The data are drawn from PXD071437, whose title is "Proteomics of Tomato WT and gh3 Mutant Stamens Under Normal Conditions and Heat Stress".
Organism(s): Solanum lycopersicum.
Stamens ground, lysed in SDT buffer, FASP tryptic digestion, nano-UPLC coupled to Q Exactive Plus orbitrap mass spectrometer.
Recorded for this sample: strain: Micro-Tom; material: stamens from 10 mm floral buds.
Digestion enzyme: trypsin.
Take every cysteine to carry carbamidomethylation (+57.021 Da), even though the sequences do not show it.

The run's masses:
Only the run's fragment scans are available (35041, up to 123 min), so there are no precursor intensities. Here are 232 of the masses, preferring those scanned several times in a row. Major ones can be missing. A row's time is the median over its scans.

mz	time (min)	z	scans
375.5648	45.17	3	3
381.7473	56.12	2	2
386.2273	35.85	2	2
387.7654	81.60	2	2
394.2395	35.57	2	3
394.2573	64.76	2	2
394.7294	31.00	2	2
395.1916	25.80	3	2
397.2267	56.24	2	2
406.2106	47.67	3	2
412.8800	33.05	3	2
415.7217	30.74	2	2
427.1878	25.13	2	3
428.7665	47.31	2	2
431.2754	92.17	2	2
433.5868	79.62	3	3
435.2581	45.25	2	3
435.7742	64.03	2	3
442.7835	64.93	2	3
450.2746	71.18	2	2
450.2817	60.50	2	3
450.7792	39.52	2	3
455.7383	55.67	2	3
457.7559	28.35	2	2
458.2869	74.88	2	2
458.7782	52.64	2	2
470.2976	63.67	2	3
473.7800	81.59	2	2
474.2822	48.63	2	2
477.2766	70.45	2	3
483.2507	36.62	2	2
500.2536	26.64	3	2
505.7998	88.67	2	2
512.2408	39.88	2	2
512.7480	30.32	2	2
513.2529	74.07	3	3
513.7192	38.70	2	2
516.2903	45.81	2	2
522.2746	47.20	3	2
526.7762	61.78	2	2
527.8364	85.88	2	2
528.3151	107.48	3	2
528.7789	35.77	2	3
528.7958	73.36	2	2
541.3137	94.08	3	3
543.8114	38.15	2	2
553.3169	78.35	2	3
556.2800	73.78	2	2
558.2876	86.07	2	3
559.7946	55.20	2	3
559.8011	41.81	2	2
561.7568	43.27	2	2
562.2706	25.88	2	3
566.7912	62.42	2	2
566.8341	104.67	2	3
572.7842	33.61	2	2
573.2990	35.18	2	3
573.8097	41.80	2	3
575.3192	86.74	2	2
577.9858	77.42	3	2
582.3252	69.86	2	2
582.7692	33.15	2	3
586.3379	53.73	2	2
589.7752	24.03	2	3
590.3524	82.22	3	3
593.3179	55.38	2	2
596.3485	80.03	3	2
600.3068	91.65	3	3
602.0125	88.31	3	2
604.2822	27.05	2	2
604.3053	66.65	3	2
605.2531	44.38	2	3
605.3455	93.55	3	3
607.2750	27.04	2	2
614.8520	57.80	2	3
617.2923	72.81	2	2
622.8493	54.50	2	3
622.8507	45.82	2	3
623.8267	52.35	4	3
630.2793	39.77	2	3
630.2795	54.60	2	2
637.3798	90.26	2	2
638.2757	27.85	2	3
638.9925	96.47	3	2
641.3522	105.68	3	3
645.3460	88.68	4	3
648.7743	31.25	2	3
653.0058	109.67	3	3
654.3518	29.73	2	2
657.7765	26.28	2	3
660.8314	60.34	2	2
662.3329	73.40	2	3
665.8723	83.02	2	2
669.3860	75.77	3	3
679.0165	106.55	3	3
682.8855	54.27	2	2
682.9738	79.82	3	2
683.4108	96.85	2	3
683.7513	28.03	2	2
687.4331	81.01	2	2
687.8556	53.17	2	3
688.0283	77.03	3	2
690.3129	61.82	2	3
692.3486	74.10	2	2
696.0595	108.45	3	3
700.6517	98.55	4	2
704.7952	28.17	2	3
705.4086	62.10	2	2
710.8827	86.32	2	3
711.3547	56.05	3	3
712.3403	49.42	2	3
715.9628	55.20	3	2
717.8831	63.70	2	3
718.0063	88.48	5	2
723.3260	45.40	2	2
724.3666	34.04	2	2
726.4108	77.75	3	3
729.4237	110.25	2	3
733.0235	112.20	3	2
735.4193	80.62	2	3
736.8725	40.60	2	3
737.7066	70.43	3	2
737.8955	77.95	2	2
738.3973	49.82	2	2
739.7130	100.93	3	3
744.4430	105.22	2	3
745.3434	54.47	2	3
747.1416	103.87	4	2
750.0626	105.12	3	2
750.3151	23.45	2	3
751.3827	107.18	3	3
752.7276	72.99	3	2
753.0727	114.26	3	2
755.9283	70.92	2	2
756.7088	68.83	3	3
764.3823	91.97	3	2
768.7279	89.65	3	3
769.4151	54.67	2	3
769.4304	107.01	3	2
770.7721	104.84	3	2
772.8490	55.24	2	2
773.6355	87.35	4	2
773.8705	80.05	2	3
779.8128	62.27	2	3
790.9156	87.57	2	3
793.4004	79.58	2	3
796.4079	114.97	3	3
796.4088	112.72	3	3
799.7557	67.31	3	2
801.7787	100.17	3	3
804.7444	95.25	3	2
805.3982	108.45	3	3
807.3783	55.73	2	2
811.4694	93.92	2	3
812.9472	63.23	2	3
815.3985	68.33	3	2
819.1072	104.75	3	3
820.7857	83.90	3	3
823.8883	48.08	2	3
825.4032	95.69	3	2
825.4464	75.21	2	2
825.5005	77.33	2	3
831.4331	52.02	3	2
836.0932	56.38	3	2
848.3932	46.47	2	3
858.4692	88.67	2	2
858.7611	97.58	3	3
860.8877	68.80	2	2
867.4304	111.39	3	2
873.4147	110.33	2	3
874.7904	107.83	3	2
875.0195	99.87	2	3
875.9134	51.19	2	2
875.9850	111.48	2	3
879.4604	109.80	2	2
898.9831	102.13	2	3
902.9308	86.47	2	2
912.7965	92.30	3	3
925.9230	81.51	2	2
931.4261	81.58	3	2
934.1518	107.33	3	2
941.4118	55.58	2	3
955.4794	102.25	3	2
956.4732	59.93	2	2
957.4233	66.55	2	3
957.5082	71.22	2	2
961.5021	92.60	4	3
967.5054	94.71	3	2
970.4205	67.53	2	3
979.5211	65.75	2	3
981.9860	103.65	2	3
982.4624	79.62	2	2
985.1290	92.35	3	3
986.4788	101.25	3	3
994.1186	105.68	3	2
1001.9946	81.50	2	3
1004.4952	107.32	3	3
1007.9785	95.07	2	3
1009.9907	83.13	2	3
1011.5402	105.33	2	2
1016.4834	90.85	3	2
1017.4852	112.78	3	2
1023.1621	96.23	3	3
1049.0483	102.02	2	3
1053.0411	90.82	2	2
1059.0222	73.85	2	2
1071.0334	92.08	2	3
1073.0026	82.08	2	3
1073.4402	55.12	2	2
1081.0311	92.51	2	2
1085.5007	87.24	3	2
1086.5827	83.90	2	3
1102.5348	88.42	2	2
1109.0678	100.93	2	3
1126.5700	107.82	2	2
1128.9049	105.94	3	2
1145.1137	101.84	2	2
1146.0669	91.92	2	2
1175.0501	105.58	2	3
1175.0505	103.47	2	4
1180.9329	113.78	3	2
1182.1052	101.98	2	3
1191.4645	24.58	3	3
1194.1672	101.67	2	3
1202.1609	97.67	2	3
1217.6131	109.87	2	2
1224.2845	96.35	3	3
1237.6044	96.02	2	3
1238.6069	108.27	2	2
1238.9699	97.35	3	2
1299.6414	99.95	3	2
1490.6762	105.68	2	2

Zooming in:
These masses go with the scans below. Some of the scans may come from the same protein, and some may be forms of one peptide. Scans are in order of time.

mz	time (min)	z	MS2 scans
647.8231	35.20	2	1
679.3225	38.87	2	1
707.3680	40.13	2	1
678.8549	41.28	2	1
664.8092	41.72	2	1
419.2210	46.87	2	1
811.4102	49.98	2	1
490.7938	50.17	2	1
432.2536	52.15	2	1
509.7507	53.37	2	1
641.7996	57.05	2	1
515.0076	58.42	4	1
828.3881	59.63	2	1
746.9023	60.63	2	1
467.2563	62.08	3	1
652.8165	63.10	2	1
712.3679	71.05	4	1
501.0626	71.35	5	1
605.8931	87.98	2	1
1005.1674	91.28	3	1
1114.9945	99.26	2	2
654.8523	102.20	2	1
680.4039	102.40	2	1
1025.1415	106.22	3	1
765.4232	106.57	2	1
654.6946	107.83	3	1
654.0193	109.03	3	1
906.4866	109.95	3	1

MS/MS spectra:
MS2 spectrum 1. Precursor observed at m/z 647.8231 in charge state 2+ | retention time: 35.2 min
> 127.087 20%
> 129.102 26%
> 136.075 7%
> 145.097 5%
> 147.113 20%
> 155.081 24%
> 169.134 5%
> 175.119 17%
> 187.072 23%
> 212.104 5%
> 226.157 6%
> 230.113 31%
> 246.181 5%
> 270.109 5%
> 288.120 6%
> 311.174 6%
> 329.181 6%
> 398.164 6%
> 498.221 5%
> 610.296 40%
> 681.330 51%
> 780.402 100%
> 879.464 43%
Call: GETQVVAGTNYR (firm, 99%)
From: Cysteine proteinase inhibitor (LOC101249175, A0A3Q7GMB2)
Peak identities: y7 = 780.402 | y6 = 681.330 | y8 = 879.464 | y5 = 610.296 | int(TQ) = 230.113 | b2 = 187.072 | y1 = 175.119 | immonium Y = 136.075 | int(TQV) = 329.181 | int(TQV-H2O) = 311.174 | b4-H2O = 398.164 | b3 = 288.120 | b3-H2O = 270.109 | b5-NH3 = 498.221 | int(TQ-H2O) = 212.104

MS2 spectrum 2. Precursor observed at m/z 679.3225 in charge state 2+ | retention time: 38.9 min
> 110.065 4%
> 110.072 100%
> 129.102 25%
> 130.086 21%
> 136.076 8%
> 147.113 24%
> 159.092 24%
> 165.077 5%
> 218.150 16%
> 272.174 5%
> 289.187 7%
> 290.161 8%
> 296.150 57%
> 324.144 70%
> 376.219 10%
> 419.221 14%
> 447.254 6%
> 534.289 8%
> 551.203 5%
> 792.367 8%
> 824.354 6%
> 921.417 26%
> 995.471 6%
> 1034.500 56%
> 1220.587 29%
Call: HWLEEESASAAK (firm, 99%)
From: Uncharacterized protein (LOC101255784, A0A3Q7FWQ7)
Peak identities: immonium H = 110.072 | b2 = 324.144 | a2 = 296.150 | y10 = 1034.500 | y11 = 1220.587 | y9 = 921.417 | y1-H2O = 129.102 | immonium W = 159.092 | y1 = 147.113 | y1-NH3 = 130.086 | y2 = 218.150 | b3-H2O = 419.221 | y4 = 376.219 | y8 = 792.367 | y6 = 534.289 | y3 = 289.187 | b6 = 824.354 | y5 = 447.254

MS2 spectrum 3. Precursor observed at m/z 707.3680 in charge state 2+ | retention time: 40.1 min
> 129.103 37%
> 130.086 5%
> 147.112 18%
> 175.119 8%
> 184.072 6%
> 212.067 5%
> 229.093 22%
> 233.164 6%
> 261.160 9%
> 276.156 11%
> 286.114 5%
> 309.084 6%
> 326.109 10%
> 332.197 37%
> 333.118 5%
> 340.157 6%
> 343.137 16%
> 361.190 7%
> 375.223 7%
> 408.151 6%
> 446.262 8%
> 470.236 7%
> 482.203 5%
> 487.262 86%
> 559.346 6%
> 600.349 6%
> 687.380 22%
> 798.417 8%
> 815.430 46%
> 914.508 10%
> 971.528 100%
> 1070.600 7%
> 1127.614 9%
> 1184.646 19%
Call: NNGGVGVQSIPAGSR at M+1 (firm, 99%)
From: GBF-interacting protein 1 N-terminal domain-containing protein (LOC101252351, A0A3Q7F2T0)
Peak identities: y10 = 971.528 | y5 = 487.262 | y8 = 815.430 | y7 = 687.380 | b2 = 229.093 | y13 = 1184.646 | b4 = 343.137 | b4-NH3 = 326.109 | y9 = 914.508 | y12 = 1127.614 | y1 = 175.119 | y8-NH3 = 798.417 | y11 = 1070.600 | y5-NH3 = 470.236 | y6 = 600.349 | b2-NH3 = 212.067 | b6-NH3 = 482.203 | b3 = 286.114

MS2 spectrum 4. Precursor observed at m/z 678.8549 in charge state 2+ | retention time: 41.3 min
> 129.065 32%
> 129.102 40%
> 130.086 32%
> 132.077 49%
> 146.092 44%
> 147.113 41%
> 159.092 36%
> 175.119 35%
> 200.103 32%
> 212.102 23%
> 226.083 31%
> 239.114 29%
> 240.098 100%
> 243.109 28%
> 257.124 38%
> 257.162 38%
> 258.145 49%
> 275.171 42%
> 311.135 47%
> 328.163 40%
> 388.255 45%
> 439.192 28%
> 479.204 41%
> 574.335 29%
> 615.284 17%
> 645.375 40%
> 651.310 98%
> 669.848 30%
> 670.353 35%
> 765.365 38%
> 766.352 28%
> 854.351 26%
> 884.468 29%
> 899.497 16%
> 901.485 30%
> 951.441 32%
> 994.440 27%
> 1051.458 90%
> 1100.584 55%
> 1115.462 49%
Call: QQAQQQAWLQK (firm, 99%)
From: Eukaryotic translation initiation factor 3 subunit H (A0A3Q7I968)
Peak identities: b2-NH3 = 240.098 | y9 = 1100.584 | y2-NH3 = 258.145 | b3-NH3 = 311.135 | y3 = 388.255 | y2 = 275.171 | y1 = 147.113 | y5 = 645.375 | b3 = 328.163 | y1-H2O = 129.102 | b7-H2O = 765.365 | y2-H2O = 257.162 | b2 = 257.124 | immonium W = 159.092 | precursor-H2O²⁺ 13C = 670.353 | int(QA) = 200.103 | y1-NH3 = 130.086 | b8-H2O = 951.441 | precursor-H2O²⁺ = 669.848 | y7 = 901.485 | y4 = 574.335 | y7-NH3 = 884.468 | b2-H2O = 239.114 | b7-NH3 = 766.352 | b4-NH3 = 439.192

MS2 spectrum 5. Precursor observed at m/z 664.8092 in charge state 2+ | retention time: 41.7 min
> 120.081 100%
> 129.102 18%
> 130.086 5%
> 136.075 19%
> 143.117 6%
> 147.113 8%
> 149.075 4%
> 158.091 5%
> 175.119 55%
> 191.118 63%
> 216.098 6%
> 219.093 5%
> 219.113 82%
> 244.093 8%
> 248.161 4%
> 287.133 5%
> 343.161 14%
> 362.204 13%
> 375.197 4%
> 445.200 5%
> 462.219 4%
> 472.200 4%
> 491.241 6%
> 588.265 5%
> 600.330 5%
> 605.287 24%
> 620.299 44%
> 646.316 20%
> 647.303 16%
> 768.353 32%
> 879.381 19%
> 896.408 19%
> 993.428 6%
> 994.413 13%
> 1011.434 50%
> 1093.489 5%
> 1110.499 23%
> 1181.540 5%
Call: FAVDQYNENTK (firm, 99%)
From: Cysteine proteinase inhibitor (LOC101249175, A0A3Q7GMB2)
Peak identities: immonium F = 120.081 | b2 = 219.113 | a2 = 191.118 | y8 = 1011.434 | y6 = 768.353 | y5 = 605.287 | y9 = 1110.499 | y7 = 896.408 | immonium Y = 136.075 | y7-NH3 = 879.381 | y1-H2O = 129.102 | int(VDQ) = 343.161 | y8-NH3 = 994.413 | y3 = 362.204 | int(DQ) = 244.093 | y1 = 147.113 | y4 = 491.241 | y8-H2O = 993.428 | int(NT) = 216.098 | y9-NH3 = 1093.489 | y10 = 1181.540 | y1-NH3 = 130.086 | y5-NH3 = 588.265 | y2 = 248.161

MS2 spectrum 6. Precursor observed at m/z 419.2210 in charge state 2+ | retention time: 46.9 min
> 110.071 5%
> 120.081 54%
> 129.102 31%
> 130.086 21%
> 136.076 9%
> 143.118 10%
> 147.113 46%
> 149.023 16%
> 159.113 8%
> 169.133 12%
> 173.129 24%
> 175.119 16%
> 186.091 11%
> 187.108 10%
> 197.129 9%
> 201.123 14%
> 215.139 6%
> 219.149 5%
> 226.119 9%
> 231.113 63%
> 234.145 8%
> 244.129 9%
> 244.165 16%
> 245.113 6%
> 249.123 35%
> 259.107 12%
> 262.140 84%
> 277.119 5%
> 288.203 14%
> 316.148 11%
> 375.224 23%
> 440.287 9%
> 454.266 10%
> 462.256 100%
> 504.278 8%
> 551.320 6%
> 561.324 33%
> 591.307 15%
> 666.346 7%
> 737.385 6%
Call: EFVSLDK (good, 90%) / EFVSIDK (speculative, 10%)
These differ only by I and L, which have the same mass.
From: Acireductone dioxygenase (A0A3Q7I7R7)
Peak identities for the first candidate: y4 = 462.256 | y2 = 262.140 | immonium F = 120.081 | y1 = 147.113 | a2 = 249.123 | y5 = 561.324 | y1-H2O = 129.102 | int(SL-CO) = 173.129 | y3 = 375.224 | y1-NH3 = 130.086 | int(SL) = 201.123 | b2-H2O = 259.107 | int(SLD) = 316.148 | int(VS) = 187.108 | y2-H2O = 244.129 | int(VS-CO) = 159.113 | y2-NH3 = 245.113 | b2 = 277.119

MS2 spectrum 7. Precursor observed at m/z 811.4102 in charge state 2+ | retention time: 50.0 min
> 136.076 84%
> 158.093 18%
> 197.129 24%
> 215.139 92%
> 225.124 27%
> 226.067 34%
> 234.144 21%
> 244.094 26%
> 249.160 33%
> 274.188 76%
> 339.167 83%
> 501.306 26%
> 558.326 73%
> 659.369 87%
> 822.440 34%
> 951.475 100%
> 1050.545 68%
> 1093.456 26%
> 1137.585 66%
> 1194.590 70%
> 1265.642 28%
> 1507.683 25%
Call: EINAGSVEYTGPVASK (firm, 99%)
From: starch synthase (LOC100316882, C6KI36)
Peak identities: y9 = 951.475 | a2 = 215.139 | y7 = 659.369 | immonium Y = 136.076 | b3-H2O = 339.167 | y6 = 558.326 | y12 = 1194.590 | y10 = 1050.545 | y11 = 1137.585 | y8 = 822.440 | y13 = 1265.642 | b2-H2O = 225.124 | y5 = 501.306 | int(PV) = 197.129 | y2 = 234.144

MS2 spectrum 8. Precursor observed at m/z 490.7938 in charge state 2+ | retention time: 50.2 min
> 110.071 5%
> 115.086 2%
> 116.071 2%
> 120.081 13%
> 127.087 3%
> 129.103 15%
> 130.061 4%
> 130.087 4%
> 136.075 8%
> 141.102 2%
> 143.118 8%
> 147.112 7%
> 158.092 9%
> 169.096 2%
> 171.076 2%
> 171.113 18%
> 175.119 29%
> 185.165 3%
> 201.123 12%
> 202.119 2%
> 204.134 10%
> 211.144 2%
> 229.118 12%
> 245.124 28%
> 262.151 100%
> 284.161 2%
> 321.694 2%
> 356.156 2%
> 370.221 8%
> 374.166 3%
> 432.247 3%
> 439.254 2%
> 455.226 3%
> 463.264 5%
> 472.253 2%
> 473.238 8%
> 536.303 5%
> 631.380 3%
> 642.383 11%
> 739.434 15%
Call: VAAPPIIDGK (firm, 99%)
From: J domain-containing protein (A0A3Q7H3M7)
Peak identities: b2 = 171.113 | y7 = 739.434 | y1-H2O = 129.103 | y6 = 642.383 | y2 = 204.134 | a2 = 143.118 | y7²⁺ = 370.221 | y1 = 147.112 | y1-NH3 = 130.087 | y4 = 432.247 | y6²⁺ = 321.694 | int(PIID) = 439.254

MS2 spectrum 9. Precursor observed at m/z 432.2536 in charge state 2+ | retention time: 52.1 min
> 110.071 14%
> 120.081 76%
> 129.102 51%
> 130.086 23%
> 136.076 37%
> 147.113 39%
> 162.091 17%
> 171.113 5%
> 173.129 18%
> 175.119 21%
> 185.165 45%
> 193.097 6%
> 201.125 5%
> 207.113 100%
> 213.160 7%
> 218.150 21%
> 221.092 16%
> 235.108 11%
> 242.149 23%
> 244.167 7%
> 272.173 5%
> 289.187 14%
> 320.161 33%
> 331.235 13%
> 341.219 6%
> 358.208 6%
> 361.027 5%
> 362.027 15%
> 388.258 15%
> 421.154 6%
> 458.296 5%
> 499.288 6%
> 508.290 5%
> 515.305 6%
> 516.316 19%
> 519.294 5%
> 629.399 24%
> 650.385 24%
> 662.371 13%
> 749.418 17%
Call: SFLQVAAK (firm, 99%)
From: a variant or close relative of Eukaryotic translation initiation factor 3 subunit H (A0A3Q7I968)
Peak identities: a2 = 207.113 | immonium F = 120.081 | y1-H2O = 129.102 | y1 = 147.113 | y6 = 629.399 | y1-NH3 = 130.086 | int(LQ) = 242.149 | y2 = 218.150 | y5 = 516.316 | y4 = 388.258 | y3 = 289.187 | b2 = 235.108 | int(LQV) = 341.219 | y5-NH3 = 499.288 | int(VA) = 171.113 | y2-NH3 = 201.125

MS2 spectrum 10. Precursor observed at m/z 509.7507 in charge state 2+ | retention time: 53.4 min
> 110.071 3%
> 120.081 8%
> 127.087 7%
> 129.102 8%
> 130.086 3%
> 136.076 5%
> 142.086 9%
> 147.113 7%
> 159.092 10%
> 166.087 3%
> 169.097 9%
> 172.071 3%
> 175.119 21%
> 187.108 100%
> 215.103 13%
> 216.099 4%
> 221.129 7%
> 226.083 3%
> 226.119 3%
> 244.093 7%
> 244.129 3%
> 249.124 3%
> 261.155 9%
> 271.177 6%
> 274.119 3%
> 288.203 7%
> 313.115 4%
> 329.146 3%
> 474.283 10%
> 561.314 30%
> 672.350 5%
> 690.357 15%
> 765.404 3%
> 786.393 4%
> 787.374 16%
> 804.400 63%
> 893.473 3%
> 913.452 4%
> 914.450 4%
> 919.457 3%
Call: DVNESWIR (firm, 99%)
From: Acireductone dioxygenase (A0A3Q7I7R7)
Peak identities: a2 = 187.108 | y6 = 804.400 | y4 = 561.314 | y1 = 175.119 | y6-NH3 = 787.374 | y5 = 690.357 | b2 = 215.103 | immonium W = 159.092 | y3 = 474.283 | int(NE) = 244.093 | y2 = 288.203 | y2-NH3 = 271.177 | y5-H2O = 672.350 | y6-H2O = 786.393 | int(NE-CO) = 216.099 | int(SW) = 274.119 | int(NE-H2O) = 226.083 | b3 = 329.146

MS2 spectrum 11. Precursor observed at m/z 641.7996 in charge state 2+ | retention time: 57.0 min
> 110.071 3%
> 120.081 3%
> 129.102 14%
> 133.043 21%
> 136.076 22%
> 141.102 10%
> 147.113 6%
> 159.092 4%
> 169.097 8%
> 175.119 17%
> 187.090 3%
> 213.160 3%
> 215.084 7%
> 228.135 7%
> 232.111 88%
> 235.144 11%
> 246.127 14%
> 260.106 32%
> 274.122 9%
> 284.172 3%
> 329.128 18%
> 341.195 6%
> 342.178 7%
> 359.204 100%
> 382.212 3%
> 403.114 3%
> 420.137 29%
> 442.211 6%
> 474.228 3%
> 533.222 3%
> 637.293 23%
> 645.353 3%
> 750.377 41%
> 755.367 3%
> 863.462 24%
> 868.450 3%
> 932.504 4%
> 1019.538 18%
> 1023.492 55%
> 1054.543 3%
Call: CVCIIYDPSR (firm, 99%)
From: Eukaryotic translation initiation factor 3 subunit H (A0A3Q7I968)
Peak identities: y3 = 359.204 | a2 = 232.111 | y8 = 1023.492 | y6 = 750.377 | b2 = 260.106 | b3 = 420.137 | y7 = 863.462 | y5 = 637.293 | immonium Y = 136.076 | a1 = 133.043 | y1 = 175.119 | int(CI-CO) = 246.127 | int(CI) = 274.122 | y3-NH3 = 342.178 | y3-H2O = 341.195 | y4 = 474.228 | b4 = 533.222

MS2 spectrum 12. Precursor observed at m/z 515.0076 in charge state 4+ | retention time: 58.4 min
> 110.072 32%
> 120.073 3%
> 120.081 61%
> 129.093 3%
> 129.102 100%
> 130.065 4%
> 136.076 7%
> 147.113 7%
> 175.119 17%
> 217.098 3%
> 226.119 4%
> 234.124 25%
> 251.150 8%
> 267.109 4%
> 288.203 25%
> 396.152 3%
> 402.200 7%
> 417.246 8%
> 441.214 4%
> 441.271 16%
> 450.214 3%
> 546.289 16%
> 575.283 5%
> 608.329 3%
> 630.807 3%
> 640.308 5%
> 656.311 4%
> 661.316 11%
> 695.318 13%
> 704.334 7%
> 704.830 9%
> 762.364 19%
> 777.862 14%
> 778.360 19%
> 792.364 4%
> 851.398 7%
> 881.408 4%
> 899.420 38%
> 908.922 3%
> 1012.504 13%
Call: IKNFFEEHLHTDEEIR (firm, 99%)
From: Acireductone dioxygenase (A0A3Q7I7R7)
Peak identities: immonium F = 120.081 | y7 = 899.420 | immonium H = 110.072 | y2 = 288.203 | y6 = 762.364 | y12²⁺ 13C = 778.360 | y1 = 175.119 | y4 = 546.289 | y12²⁺ = 777.862 | y8 = 1012.504 | y11-H2O²⁺ = 695.318 | y5 = 661.316 | y11²⁺ 13C = 704.830 | y3 = 417.246 | int(HL) = 251.150 | y11²⁺ = 704.334 | y13²⁺ = 851.398 | y9²⁺ = 575.283 | y7-H2O = 881.408 | y7-H2O²⁺ = 441.214 | int(EH) = 267.109 | int(EEH) = 396.152 | y10-H2O²⁺ = 630.807 | y7²⁺ = 450.214

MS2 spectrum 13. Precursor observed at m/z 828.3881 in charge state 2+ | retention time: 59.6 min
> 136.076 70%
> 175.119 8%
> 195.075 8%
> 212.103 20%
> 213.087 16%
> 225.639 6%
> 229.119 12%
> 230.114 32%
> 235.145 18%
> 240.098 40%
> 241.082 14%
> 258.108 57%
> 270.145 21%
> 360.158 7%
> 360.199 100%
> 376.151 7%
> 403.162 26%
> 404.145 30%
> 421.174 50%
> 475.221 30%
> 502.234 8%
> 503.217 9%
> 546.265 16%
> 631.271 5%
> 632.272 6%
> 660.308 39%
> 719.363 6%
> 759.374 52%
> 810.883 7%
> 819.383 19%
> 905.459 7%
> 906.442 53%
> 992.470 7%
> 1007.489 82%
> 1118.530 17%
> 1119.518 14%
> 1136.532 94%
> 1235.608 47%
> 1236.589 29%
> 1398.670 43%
Call: QEYVETFVNADGAGR (firm, 99%)
From: Acireductone dioxygenase (A0A3Q7I7R7)
Peak identities: y4 = 360.199 | y11 = 1136.532 | y10 = 1007.489 | immonium Y = 136.076 | b2 = 258.108 | y9 = 906.442 | y8 = 759.374 | b3 = 421.174 | y12 = 1235.608 | y13 = 1398.670 | b2-H2O = 240.098 | y7 = 660.308 | a2 = 230.114 | b3-NH3 = 404.145 | y5 = 475.221 | b3-H2O = 403.162 | precursor-H2O²⁺ = 819.383 | y11-H2O = 1118.530 | y6 = 546.265 | b2-NH3 = 241.082 | y11-NH3 = 1119.518 | int(VE) = 229.119 | b4-NH3 = 503.217 | b4-H2O = 502.234 | y1 = 175.119 | b5-H2O = 631.271

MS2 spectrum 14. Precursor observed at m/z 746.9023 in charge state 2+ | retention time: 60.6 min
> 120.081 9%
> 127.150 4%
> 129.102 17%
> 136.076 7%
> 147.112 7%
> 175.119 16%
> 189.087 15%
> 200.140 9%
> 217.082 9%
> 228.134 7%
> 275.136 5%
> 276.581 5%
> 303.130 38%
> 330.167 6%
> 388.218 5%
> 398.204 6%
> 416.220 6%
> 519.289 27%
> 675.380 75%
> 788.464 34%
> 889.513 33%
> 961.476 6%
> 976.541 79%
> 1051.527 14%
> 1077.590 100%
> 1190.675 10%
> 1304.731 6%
Call: TSNLTSTLGVSGISR (firm, 99%)
From: GBF-interacting protein 1 N-terminal domain-containing protein (LOC101252351, A0A3Q7F2T0)
Peak identities: y11 = 1077.590 | y10 = 976.541 | y7 = 675.380 | b3 = 303.130 | y8 = 788.464 | y9 = 889.513 | y5 = 519.289 | y1 = 175.119 | b2 = 189.087 | y12 = 1190.675 | int(NL-CO) = 200.140 | int(NL) = 228.134 | b4-H2O = 398.204 | y13 = 1304.731 | a3 = 275.136

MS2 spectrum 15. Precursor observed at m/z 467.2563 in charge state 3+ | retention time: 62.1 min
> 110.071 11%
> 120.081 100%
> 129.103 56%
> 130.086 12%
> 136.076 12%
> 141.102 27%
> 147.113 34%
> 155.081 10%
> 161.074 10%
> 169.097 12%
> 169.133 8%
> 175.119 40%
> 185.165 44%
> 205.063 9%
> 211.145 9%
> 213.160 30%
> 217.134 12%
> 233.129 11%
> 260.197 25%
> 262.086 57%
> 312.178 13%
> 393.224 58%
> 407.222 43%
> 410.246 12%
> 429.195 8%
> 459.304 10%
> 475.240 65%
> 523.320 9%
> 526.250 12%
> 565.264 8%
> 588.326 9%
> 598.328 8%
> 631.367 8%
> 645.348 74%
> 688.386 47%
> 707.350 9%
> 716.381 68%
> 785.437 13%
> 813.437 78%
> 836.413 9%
Call: GGM[+15.9949]IVLPAGIYHR (firm, 99%)
From: Acireductone dioxygenase (A0A3Q7I7R7)
Peak identities: y7 = 813.437 | y5 = 645.348 | y6 = 716.381 | y3 = 475.240 | b3 = 262.086 | int(IV-CO) = 185.165 | y7²⁺ = 407.222 | y1 = 175.119 | int(IV) = 213.160 | int(PA-CO) = 141.102 | y2 = 312.178 | immonium Y = 136.076 | int(PA) = 169.097 | immonium H = 110.071 | y4 = 588.326 | int(GM[+15.9949]) = 205.063 | int(LP) = 211.145

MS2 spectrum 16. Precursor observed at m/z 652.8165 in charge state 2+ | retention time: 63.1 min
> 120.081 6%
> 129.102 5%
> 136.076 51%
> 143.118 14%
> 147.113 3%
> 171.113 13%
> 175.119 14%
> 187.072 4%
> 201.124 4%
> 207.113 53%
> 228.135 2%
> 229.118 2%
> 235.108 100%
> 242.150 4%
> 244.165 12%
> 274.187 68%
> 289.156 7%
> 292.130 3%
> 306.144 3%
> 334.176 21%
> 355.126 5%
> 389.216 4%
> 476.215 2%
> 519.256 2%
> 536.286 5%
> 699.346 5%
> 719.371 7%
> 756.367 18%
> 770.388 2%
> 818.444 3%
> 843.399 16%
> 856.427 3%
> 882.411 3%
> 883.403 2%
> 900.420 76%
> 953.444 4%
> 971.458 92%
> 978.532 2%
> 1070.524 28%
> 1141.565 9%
Call: YAVAGSGYFDVR (firm, 99%)
From: Acireductone dioxygenase (A0A3Q7I7R7)
Peak identities: b2 = 235.108 | y9 = 971.458 | y8 = 900.420 | y2 = 274.187 | a2 = 207.113 | immonium Y = 136.076 | y10 = 1070.524 | b3 = 334.176 | y6 = 756.367 | y7 = 843.399 | y1 = 175.119 | int(AV-CO) = 143.118 | int(AV) = 171.113 | y11 = 1141.565 | immonium F = 120.081 | y5 = 699.346 | y4 = 536.286 | y9-H2O = 953.444 | y3 = 389.216 | int(AVA) = 242.150 | y8-H2O = 882.411 | int(VAG) = 228.135 | y4-NH3 = 519.256

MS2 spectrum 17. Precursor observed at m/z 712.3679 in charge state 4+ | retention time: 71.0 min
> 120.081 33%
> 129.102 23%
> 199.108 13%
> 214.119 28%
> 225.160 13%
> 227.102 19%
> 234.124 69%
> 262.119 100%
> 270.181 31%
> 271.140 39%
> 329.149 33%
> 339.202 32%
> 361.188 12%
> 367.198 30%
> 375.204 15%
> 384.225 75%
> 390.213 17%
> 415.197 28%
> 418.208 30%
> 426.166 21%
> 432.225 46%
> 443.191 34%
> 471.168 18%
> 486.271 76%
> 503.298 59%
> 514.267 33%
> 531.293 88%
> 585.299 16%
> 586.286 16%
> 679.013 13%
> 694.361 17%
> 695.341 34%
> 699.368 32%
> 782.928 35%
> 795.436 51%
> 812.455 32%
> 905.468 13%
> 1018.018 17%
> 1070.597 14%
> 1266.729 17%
Call: KAAGEELLPEEDPSNPVFKPLPEPSR (good, 90%)
From: Eukaryotic translation initiation factor 3 subunit H (A0A3Q7I968)
Peak identities: y7 = 795.436 | y14²⁺ = 782.928 | immonium F = 120.081 | b8 = 812.455 | b7 = 699.368 | y18²⁺ = 1018.018 | y11 = 1266.729 | b6 = 586.286 | y5 = 585.299 | y9 = 1070.597 | y18³⁺ = 679.013

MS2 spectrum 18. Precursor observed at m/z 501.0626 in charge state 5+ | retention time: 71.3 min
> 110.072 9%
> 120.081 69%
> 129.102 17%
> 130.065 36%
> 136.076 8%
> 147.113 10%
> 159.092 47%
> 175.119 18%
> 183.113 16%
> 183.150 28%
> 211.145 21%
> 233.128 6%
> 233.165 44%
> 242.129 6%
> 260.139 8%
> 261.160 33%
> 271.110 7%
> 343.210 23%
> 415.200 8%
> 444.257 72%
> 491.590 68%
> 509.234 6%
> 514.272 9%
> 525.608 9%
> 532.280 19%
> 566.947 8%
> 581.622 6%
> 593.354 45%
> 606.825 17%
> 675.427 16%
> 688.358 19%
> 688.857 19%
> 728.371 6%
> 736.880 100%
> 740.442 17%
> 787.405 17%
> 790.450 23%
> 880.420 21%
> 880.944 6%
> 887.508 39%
Call: LFVGDPIWTPYNRPHDHLPAR (good, 90%)
From: Acireductone dioxygenase (A0A3Q7I7R7)
Peak identities: y12²⁺ = 736.880 | immonium F = 120.081 | y12³⁺ = 491.590 | immonium W = 159.092 | y5 = 593.354 | a2 = 233.165 | b2 = 261.160 | int(PI-CO) = 183.150 | y3 = 343.210 | int(PI) = 211.145 | y11²⁺ 13C = 688.857 | b5 = 532.280 | y11²⁺ = 688.358 | y1 = 175.119 | y13²⁺ = 787.405 | y10²⁺ = 606.825 | immonium H = 110.072 | b5-H2O = 514.272 | immonium Y = 136.076 | y12-NH3²⁺ = 728.371

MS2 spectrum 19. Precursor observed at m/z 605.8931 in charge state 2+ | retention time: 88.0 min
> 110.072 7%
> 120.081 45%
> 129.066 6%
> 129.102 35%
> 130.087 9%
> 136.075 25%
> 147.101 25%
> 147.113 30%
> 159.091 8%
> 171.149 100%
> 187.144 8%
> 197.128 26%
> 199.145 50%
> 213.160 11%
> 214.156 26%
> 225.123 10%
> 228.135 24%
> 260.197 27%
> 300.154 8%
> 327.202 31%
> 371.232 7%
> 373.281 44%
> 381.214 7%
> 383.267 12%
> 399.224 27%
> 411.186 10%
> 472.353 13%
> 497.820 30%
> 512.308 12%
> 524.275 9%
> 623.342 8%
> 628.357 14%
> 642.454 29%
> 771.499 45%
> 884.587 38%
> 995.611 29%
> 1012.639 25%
Call: VVQIEGLVILK (firm, 99%)
From: a variant or close relative of Eukaryotic translation initiation factor 3 subunit H (A0A3Q7I968)
Peak identities: a2 = 171.149 | b2 = 199.145 | y7 = 771.499 | y3 = 373.281 | y8 = 884.587 | y1-H2O = 129.102 | b3 = 327.202 | y1 = 147.113 | y9-H2O²⁺ = 497.820 | y9-NH3 = 995.611 | y6 = 642.454 | y2 = 260.197 | int(EGLV) = 399.224 | y9 = 1012.639 | int(VQ) = 228.135 | y4 = 472.353 | int(GLVI) = 383.267 | int(LV) = 213.160 | y1-NH3 = 130.087 | int(IEG) = 300.154

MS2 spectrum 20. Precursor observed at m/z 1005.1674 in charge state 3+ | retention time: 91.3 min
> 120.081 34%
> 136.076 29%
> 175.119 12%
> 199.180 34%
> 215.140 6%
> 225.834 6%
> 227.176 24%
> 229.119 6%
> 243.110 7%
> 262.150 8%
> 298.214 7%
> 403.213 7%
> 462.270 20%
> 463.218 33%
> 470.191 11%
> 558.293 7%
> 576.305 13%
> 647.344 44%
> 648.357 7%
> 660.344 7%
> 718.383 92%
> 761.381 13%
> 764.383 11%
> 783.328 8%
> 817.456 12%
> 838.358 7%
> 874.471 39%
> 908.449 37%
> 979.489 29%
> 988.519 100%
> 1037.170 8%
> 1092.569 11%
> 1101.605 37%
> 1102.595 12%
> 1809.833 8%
Call: LDSFLITNQISNYCNQINGVAGQSLSR at M+1 (good, 85%)
From: Eukaryotic translation initiation factor 3 subunit H (A0A3Q7I968)
Peak identities: y10 = 988.519 | y7 = 718.383 | y6 = 647.344 | y9 = 874.471 | y11 = 1101.605 | immonium F = 120.081 | int(LI-CO) = 199.180 | b4 = 463.218 | immonium Y = 136.076 | int(LI) = 227.176 | y4 = 462.270 | b5 = 576.305 | y1 = 175.119 | y8 = 817.456 | y2 = 262.150 | b5-H2O = 558.293 | int(NQ) = 243.110 | int(IT) = 215.140 | b2 = 229.119

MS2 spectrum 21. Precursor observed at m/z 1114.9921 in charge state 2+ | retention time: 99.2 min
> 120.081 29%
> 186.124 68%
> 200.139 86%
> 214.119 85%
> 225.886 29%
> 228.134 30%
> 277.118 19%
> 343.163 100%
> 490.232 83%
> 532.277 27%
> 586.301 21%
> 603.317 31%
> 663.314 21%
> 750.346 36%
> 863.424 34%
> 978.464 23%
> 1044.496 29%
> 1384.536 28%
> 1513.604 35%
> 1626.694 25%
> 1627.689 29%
Call: NVEFLIECMDDLSMEQQK (firm, 99%)
From: Eukaryotic translation initiation factor 3 subunit H (A0A3Q7I968)
Peak identities: b3 = 343.163 | b2 = 214.119 | b4 = 490.232 | a2 = 186.124 | y6 = 750.346 | y12 = 1513.604 | y7 = 863.424 | b5 = 603.317 | immonium F = 120.081 | y13 13C = 1627.689 | y11 = 1384.536 | y4 = 532.277 | y13 = 1626.694 | y8 = 978.464 | y5 = 663.314 | int(EF) = 277.118

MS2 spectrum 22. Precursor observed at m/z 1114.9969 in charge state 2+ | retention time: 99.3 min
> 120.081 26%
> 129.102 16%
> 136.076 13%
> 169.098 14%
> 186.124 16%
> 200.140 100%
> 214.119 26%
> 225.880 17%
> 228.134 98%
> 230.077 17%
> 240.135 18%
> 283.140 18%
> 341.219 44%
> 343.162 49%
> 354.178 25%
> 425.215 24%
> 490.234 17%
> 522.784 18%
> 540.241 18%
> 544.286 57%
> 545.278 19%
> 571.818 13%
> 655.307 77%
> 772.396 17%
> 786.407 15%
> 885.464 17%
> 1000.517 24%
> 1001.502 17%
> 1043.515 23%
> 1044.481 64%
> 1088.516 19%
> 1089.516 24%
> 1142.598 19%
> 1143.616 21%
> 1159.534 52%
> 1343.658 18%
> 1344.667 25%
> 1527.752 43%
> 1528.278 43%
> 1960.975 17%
Same precursor as scan 21 and at about the same time. Shared peaks include that scan's b2, b3 and b4.
Call: NVEFLIECMDDLSMEQQK (tentative, 60%)
From: Eukaryotic translation initiation factor 3 subunit H (A0A3Q7I968), if the peptide is right
Peak identities: b3 = 343.162 | immonium F = 120.081 | b2 = 214.119 | b4 = 490.234 | a2 = 186.124 | y1-H2O = 129.102

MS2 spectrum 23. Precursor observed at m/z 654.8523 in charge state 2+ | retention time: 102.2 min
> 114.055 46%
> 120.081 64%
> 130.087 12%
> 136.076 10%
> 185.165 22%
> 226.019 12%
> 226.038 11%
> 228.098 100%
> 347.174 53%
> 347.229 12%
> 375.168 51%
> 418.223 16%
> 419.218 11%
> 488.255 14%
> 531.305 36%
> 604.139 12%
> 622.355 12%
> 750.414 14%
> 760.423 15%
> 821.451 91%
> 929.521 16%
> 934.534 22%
Call: [+42.0106]-ANFLAQFQSIK (firm, 99%)
From: Uncharacterized protein (LOC101247141, A0A3Q7HHQ9)
Peak identities: b2 = 228.098 | y7 = 821.451 | immonium F = 120.081 | a3 = 347.174 | b3 = 375.168 | b1 = 114.055 | y8 = 934.534 | y6 = 750.414 | y1-NH3 = 130.087 | y3 = 347.229 | y5 = 622.355

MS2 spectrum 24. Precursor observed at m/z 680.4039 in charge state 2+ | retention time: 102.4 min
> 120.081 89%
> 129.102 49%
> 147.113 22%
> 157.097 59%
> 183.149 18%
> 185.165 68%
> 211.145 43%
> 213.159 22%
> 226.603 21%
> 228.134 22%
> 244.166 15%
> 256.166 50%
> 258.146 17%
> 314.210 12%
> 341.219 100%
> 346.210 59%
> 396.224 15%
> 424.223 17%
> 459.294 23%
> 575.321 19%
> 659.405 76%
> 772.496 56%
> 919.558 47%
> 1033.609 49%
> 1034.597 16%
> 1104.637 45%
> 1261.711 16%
Call: VGVANFISLLAQK (firm, 99%)
From: Proteasome adapter and scaffold protein ECM29 HEAT-repeat domain-containing protein (A0A3Q7IY09)
Peak identities: immonium F = 120.081 | y6 = 659.405 | y3 = 346.210 | b2 = 157.097 | y7 = 772.496 | b3 = 256.166 | a2 = 129.102 | y9 = 1033.609 | y8 = 919.558 | y10 = 1104.637 | y4 = 459.294 | y1 = 147.113 | int(GVA) = 228.134 | b5-NH3 = 424.223 | y2-NH3 = 258.146 | int(ISL) = 314.210

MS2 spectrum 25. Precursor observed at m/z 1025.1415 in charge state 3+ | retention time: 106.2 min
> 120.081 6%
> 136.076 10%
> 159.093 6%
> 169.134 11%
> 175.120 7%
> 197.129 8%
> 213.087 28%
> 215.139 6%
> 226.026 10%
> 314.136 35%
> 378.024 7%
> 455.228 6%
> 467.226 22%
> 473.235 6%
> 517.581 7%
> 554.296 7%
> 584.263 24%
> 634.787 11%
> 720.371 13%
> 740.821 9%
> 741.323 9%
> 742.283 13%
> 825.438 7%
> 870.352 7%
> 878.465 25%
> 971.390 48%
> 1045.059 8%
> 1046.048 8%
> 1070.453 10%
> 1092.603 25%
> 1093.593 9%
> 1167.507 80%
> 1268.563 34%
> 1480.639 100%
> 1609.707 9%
Call: VSNSALISAFMTELEPDTPVTQCDYER (good, 90%)
From: Eukaryotic translation initiation factor 3 subunit H (A0A3Q7I968)
Peak identities: y12 = 1480.639 | y9 = 1167.507 | y7 = 971.390 | int(PDT) = 314.136 | y10 = 1268.563 | int(PD) = 213.087 | y9²⁺ = 584.263 | y3 = 467.226 | y5 = 742.283 | y10²⁺ = 634.787 | int(PV-CO) = 169.134 | y8 = 1070.453 | immonium Y = 136.076 | y12²⁺ 13C = 741.323 | y12²⁺ = 740.821 | y13 = 1609.707 | int(PV) = 197.129 | y1 = 175.120 | b9-H2O = 825.438 | b6-H2O = 554.296 | y6 = 870.352 | immonium F = 120.081

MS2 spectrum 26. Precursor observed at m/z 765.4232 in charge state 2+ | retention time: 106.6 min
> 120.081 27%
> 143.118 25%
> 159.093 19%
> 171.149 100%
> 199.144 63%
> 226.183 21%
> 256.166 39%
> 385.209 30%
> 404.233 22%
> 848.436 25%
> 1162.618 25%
Call: VVGIDVVEMALWAK (good, 90%)
From: Exocyst complex component Sec3 PIP2-binding N-terminal domain-containing protein (LOC101268171, A0A3Q7JCW0)
Peak identities: a2 = 171.149 | b2 = 199.144 | b3 = 256.166 | int(VGID) = 385.209 | y7 = 848.436 | y3 = 404.233 | immonium W = 159.093

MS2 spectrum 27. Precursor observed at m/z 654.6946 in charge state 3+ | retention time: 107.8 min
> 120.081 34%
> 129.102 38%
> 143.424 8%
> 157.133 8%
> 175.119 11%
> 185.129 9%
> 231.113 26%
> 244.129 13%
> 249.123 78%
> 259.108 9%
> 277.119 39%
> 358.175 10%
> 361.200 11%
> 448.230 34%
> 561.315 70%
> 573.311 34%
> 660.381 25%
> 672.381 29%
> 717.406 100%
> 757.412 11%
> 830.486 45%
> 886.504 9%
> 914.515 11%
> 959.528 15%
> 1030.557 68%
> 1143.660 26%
Call: EFVSLDKLAELGVLSWR (firm, 99%)
From: Acireductone dioxygenase (A0A3Q7I7R7)
Peak identities: y6 = 717.406 | a2 = 249.123 | y4 = 561.315 | y9 = 1030.557 | y7 = 830.486 | b2 = 277.119 | immonium F = 120.081 | y3 = 448.230 | y10 = 1143.660 | y5 = 660.381 | y8 = 959.528 | int(DK) = 244.129 | b8-H2O = 914.515 | y1 = 175.119 | y2 = 361.200 | b3-H2O = 358.175 | b2-H2O = 259.108 | int(LA) = 185.129 | int(LA-CO) = 157.133

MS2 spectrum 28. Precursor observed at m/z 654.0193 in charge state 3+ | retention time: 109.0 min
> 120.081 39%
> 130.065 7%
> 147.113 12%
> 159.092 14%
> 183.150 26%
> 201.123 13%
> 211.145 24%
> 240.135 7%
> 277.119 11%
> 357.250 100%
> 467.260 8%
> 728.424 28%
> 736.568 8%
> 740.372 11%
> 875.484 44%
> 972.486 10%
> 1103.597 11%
Call: EKNLSWVDIFEEIPIK (good, 90%)
From: Eukaryotic translation initiation factor 3 subunit H (A0A3Q7I968)
Peak identities: y3 = 357.250 | y7 = 875.484 | immonium F = 120.081 | y6 = 728.424 | int(IP-CO) = 183.150 | int(IP) = 211.145 | immonium W = 159.092 | int(LS) = 201.123 | y1 = 147.113 | int(FE) = 277.119 | y9 = 1103.597 | b6-H2O = 740.372 | b8 = 972.486 | b4-H2O = 467.260 | b2-H2O = 240.135

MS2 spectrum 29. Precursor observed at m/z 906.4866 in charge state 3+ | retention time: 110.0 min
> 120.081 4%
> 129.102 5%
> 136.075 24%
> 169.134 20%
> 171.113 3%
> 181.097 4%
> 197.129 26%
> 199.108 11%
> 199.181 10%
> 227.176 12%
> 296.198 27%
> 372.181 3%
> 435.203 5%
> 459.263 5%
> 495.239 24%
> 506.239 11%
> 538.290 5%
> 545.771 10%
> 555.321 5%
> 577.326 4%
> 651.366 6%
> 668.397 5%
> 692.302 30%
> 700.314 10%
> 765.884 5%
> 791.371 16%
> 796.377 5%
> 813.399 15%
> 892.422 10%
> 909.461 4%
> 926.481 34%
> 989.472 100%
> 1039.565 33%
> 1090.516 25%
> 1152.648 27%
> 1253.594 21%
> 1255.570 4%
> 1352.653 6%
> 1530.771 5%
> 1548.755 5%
Call: unassigned

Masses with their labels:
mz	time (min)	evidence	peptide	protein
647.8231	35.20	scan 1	GETQVVAGTNYR	Cysteine proteinase inhibitor (A0A3Q7GMB2)
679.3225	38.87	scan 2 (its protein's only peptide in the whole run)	HWLEEESASAAK	Uncharacterized protein (A0A3Q7FWQ7) (rests on one peptide)
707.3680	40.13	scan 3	NNGGVGVQSIPAGSR at M+1	GBF-interacting protein 1 N-terminal domain-containing protein (A0A3Q7F2T0)
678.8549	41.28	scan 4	QQAQQQAWLQK	Eukaryotic translation initiation factor 3 subunit H (A0A3Q7I968)
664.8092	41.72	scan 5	FAVDQYNENTK	Cysteine proteinase inhibitor (A0A3Q7GMB2)
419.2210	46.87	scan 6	EFVSLDK	Acireductone dioxygenase (A0A3Q7I7R7)
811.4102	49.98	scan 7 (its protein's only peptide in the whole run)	EINAGSVEYTGPVASK	starch synthase (C6KI36) (rests on one peptide)
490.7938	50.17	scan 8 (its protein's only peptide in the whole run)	VAAPPIIDGK	J domain-containing protein (A0A3Q7H3M7) (rests on one peptide)
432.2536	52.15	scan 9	SFLQVAAK	a variant or close relative of Eukaryotic translation initiation factor 3 subunit H (A0A3Q7I968)
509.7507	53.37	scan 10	DVNESWIR	Acireductone dioxygenase (A0A3Q7I7R7)
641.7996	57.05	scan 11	CVCIIYDPSR	Eukaryotic translation initiation factor 3 subunit H (A0A3Q7I968)
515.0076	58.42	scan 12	IKNFFEEHLHTDEEIR	Acireductone dioxygenase (A0A3Q7I7R7)
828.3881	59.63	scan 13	QEYVETFVNADGAGR	Acireductone dioxygenase (A0A3Q7I7R7)
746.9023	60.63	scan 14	TSNLTSTLGVSGISR	GBF-interacting protein 1 N-terminal domain-containing protein (A0A3Q7F2T0)
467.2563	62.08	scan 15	GGM[+15.9949]IVLPAGIYHR	Acireductone dioxygenase (A0A3Q7I7R7)
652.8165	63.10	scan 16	YAVAGSGYFDVR	Acireductone dioxygenase (A0A3Q7I7R7)
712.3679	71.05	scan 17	KAAGEELLPEEDPSNPVFKPLPEPSR	Eukaryotic translation initiation factor 3 subunit H (A0A3Q7I968)
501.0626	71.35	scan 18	LFVGDPIWTPYNRPHDHLPAR	Acireductone dioxygenase (A0A3Q7I7R7)
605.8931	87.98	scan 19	VVQIEGLVILK	a variant or close relative of Eukaryotic translation initiation factor 3 subunit H (A0A3Q7I968)
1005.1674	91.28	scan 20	LDSFLITNQISNYCNQINGVAGQSLSR at M+1	Eukaryotic translation initiation factor 3 subunit H (A0A3Q7I968)
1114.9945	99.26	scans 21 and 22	NVEFLIECMDDLSMEQQK	Eukaryotic translation initiation factor 3 subunit H (A0A3Q7I968)
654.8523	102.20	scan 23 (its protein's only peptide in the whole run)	[+42.0106]-ANFLAQFQSIK	Uncharacterized protein (A0A3Q7HHQ9) (rests on one peptide)
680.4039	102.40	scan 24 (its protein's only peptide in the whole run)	VGVANFISLLAQK	Proteasome adapter and scaffold protein ECM29 HEAT-repeat domain-containing protein (A0A3Q7IY09) (rests on one peptide)
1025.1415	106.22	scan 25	VSNSALISAFMTELEPDTPVTQCDYER	Eukaryotic translation initiation factor 3 subunit H (A0A3Q7I968)
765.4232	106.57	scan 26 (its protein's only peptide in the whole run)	VVGIDVVEMALWAK	Exocyst complex component Sec3 PIP2-binding N-terminal domain-containing protein (A0A3Q7JCW0) (rests on one peptide)
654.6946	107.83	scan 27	EFVSLDKLAELGVLSWR	Acireductone dioxygenase (A0A3Q7I7R7)
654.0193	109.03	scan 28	EKNLSWVDIFEEIPIK	Eukaryotic translation initiation factor 3 subunit H (A0A3Q7I968)
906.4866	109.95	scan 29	not assigned	-

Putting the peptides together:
- Scans 1 and 5: 2 peptides of Cysteine proteinase inhibitor (LOC101249175, A0A3Q7GMB2). These scans cover residues 58-68 and 79-90 of its 129 residues.
- Scans 3 and 14: 2 peptides of GBF-interacting protein 1 N-terminal domain-containing protein (LOC101252351, A0A3Q7F2T0). These scans cover residues 5-19 and 123-137 of its 833 residues.
- Scans 4, 9, 11, 17, 19, 20, 21, 25 and 28: 9 peptides of Eukaryotic translation initiation factor 3 subunit H (A0A3Q7I968) or of its close relatives. Scan 22 may belong here too.
- Scans 6, 10, 12, 13, 15, 16, 18 and 27: 8 peptides of Acireductone dioxygenase (A0A3Q7I7R7). These scans cover residues 152-168, 209-244, 250-262 and 276-311 of its 317 residues.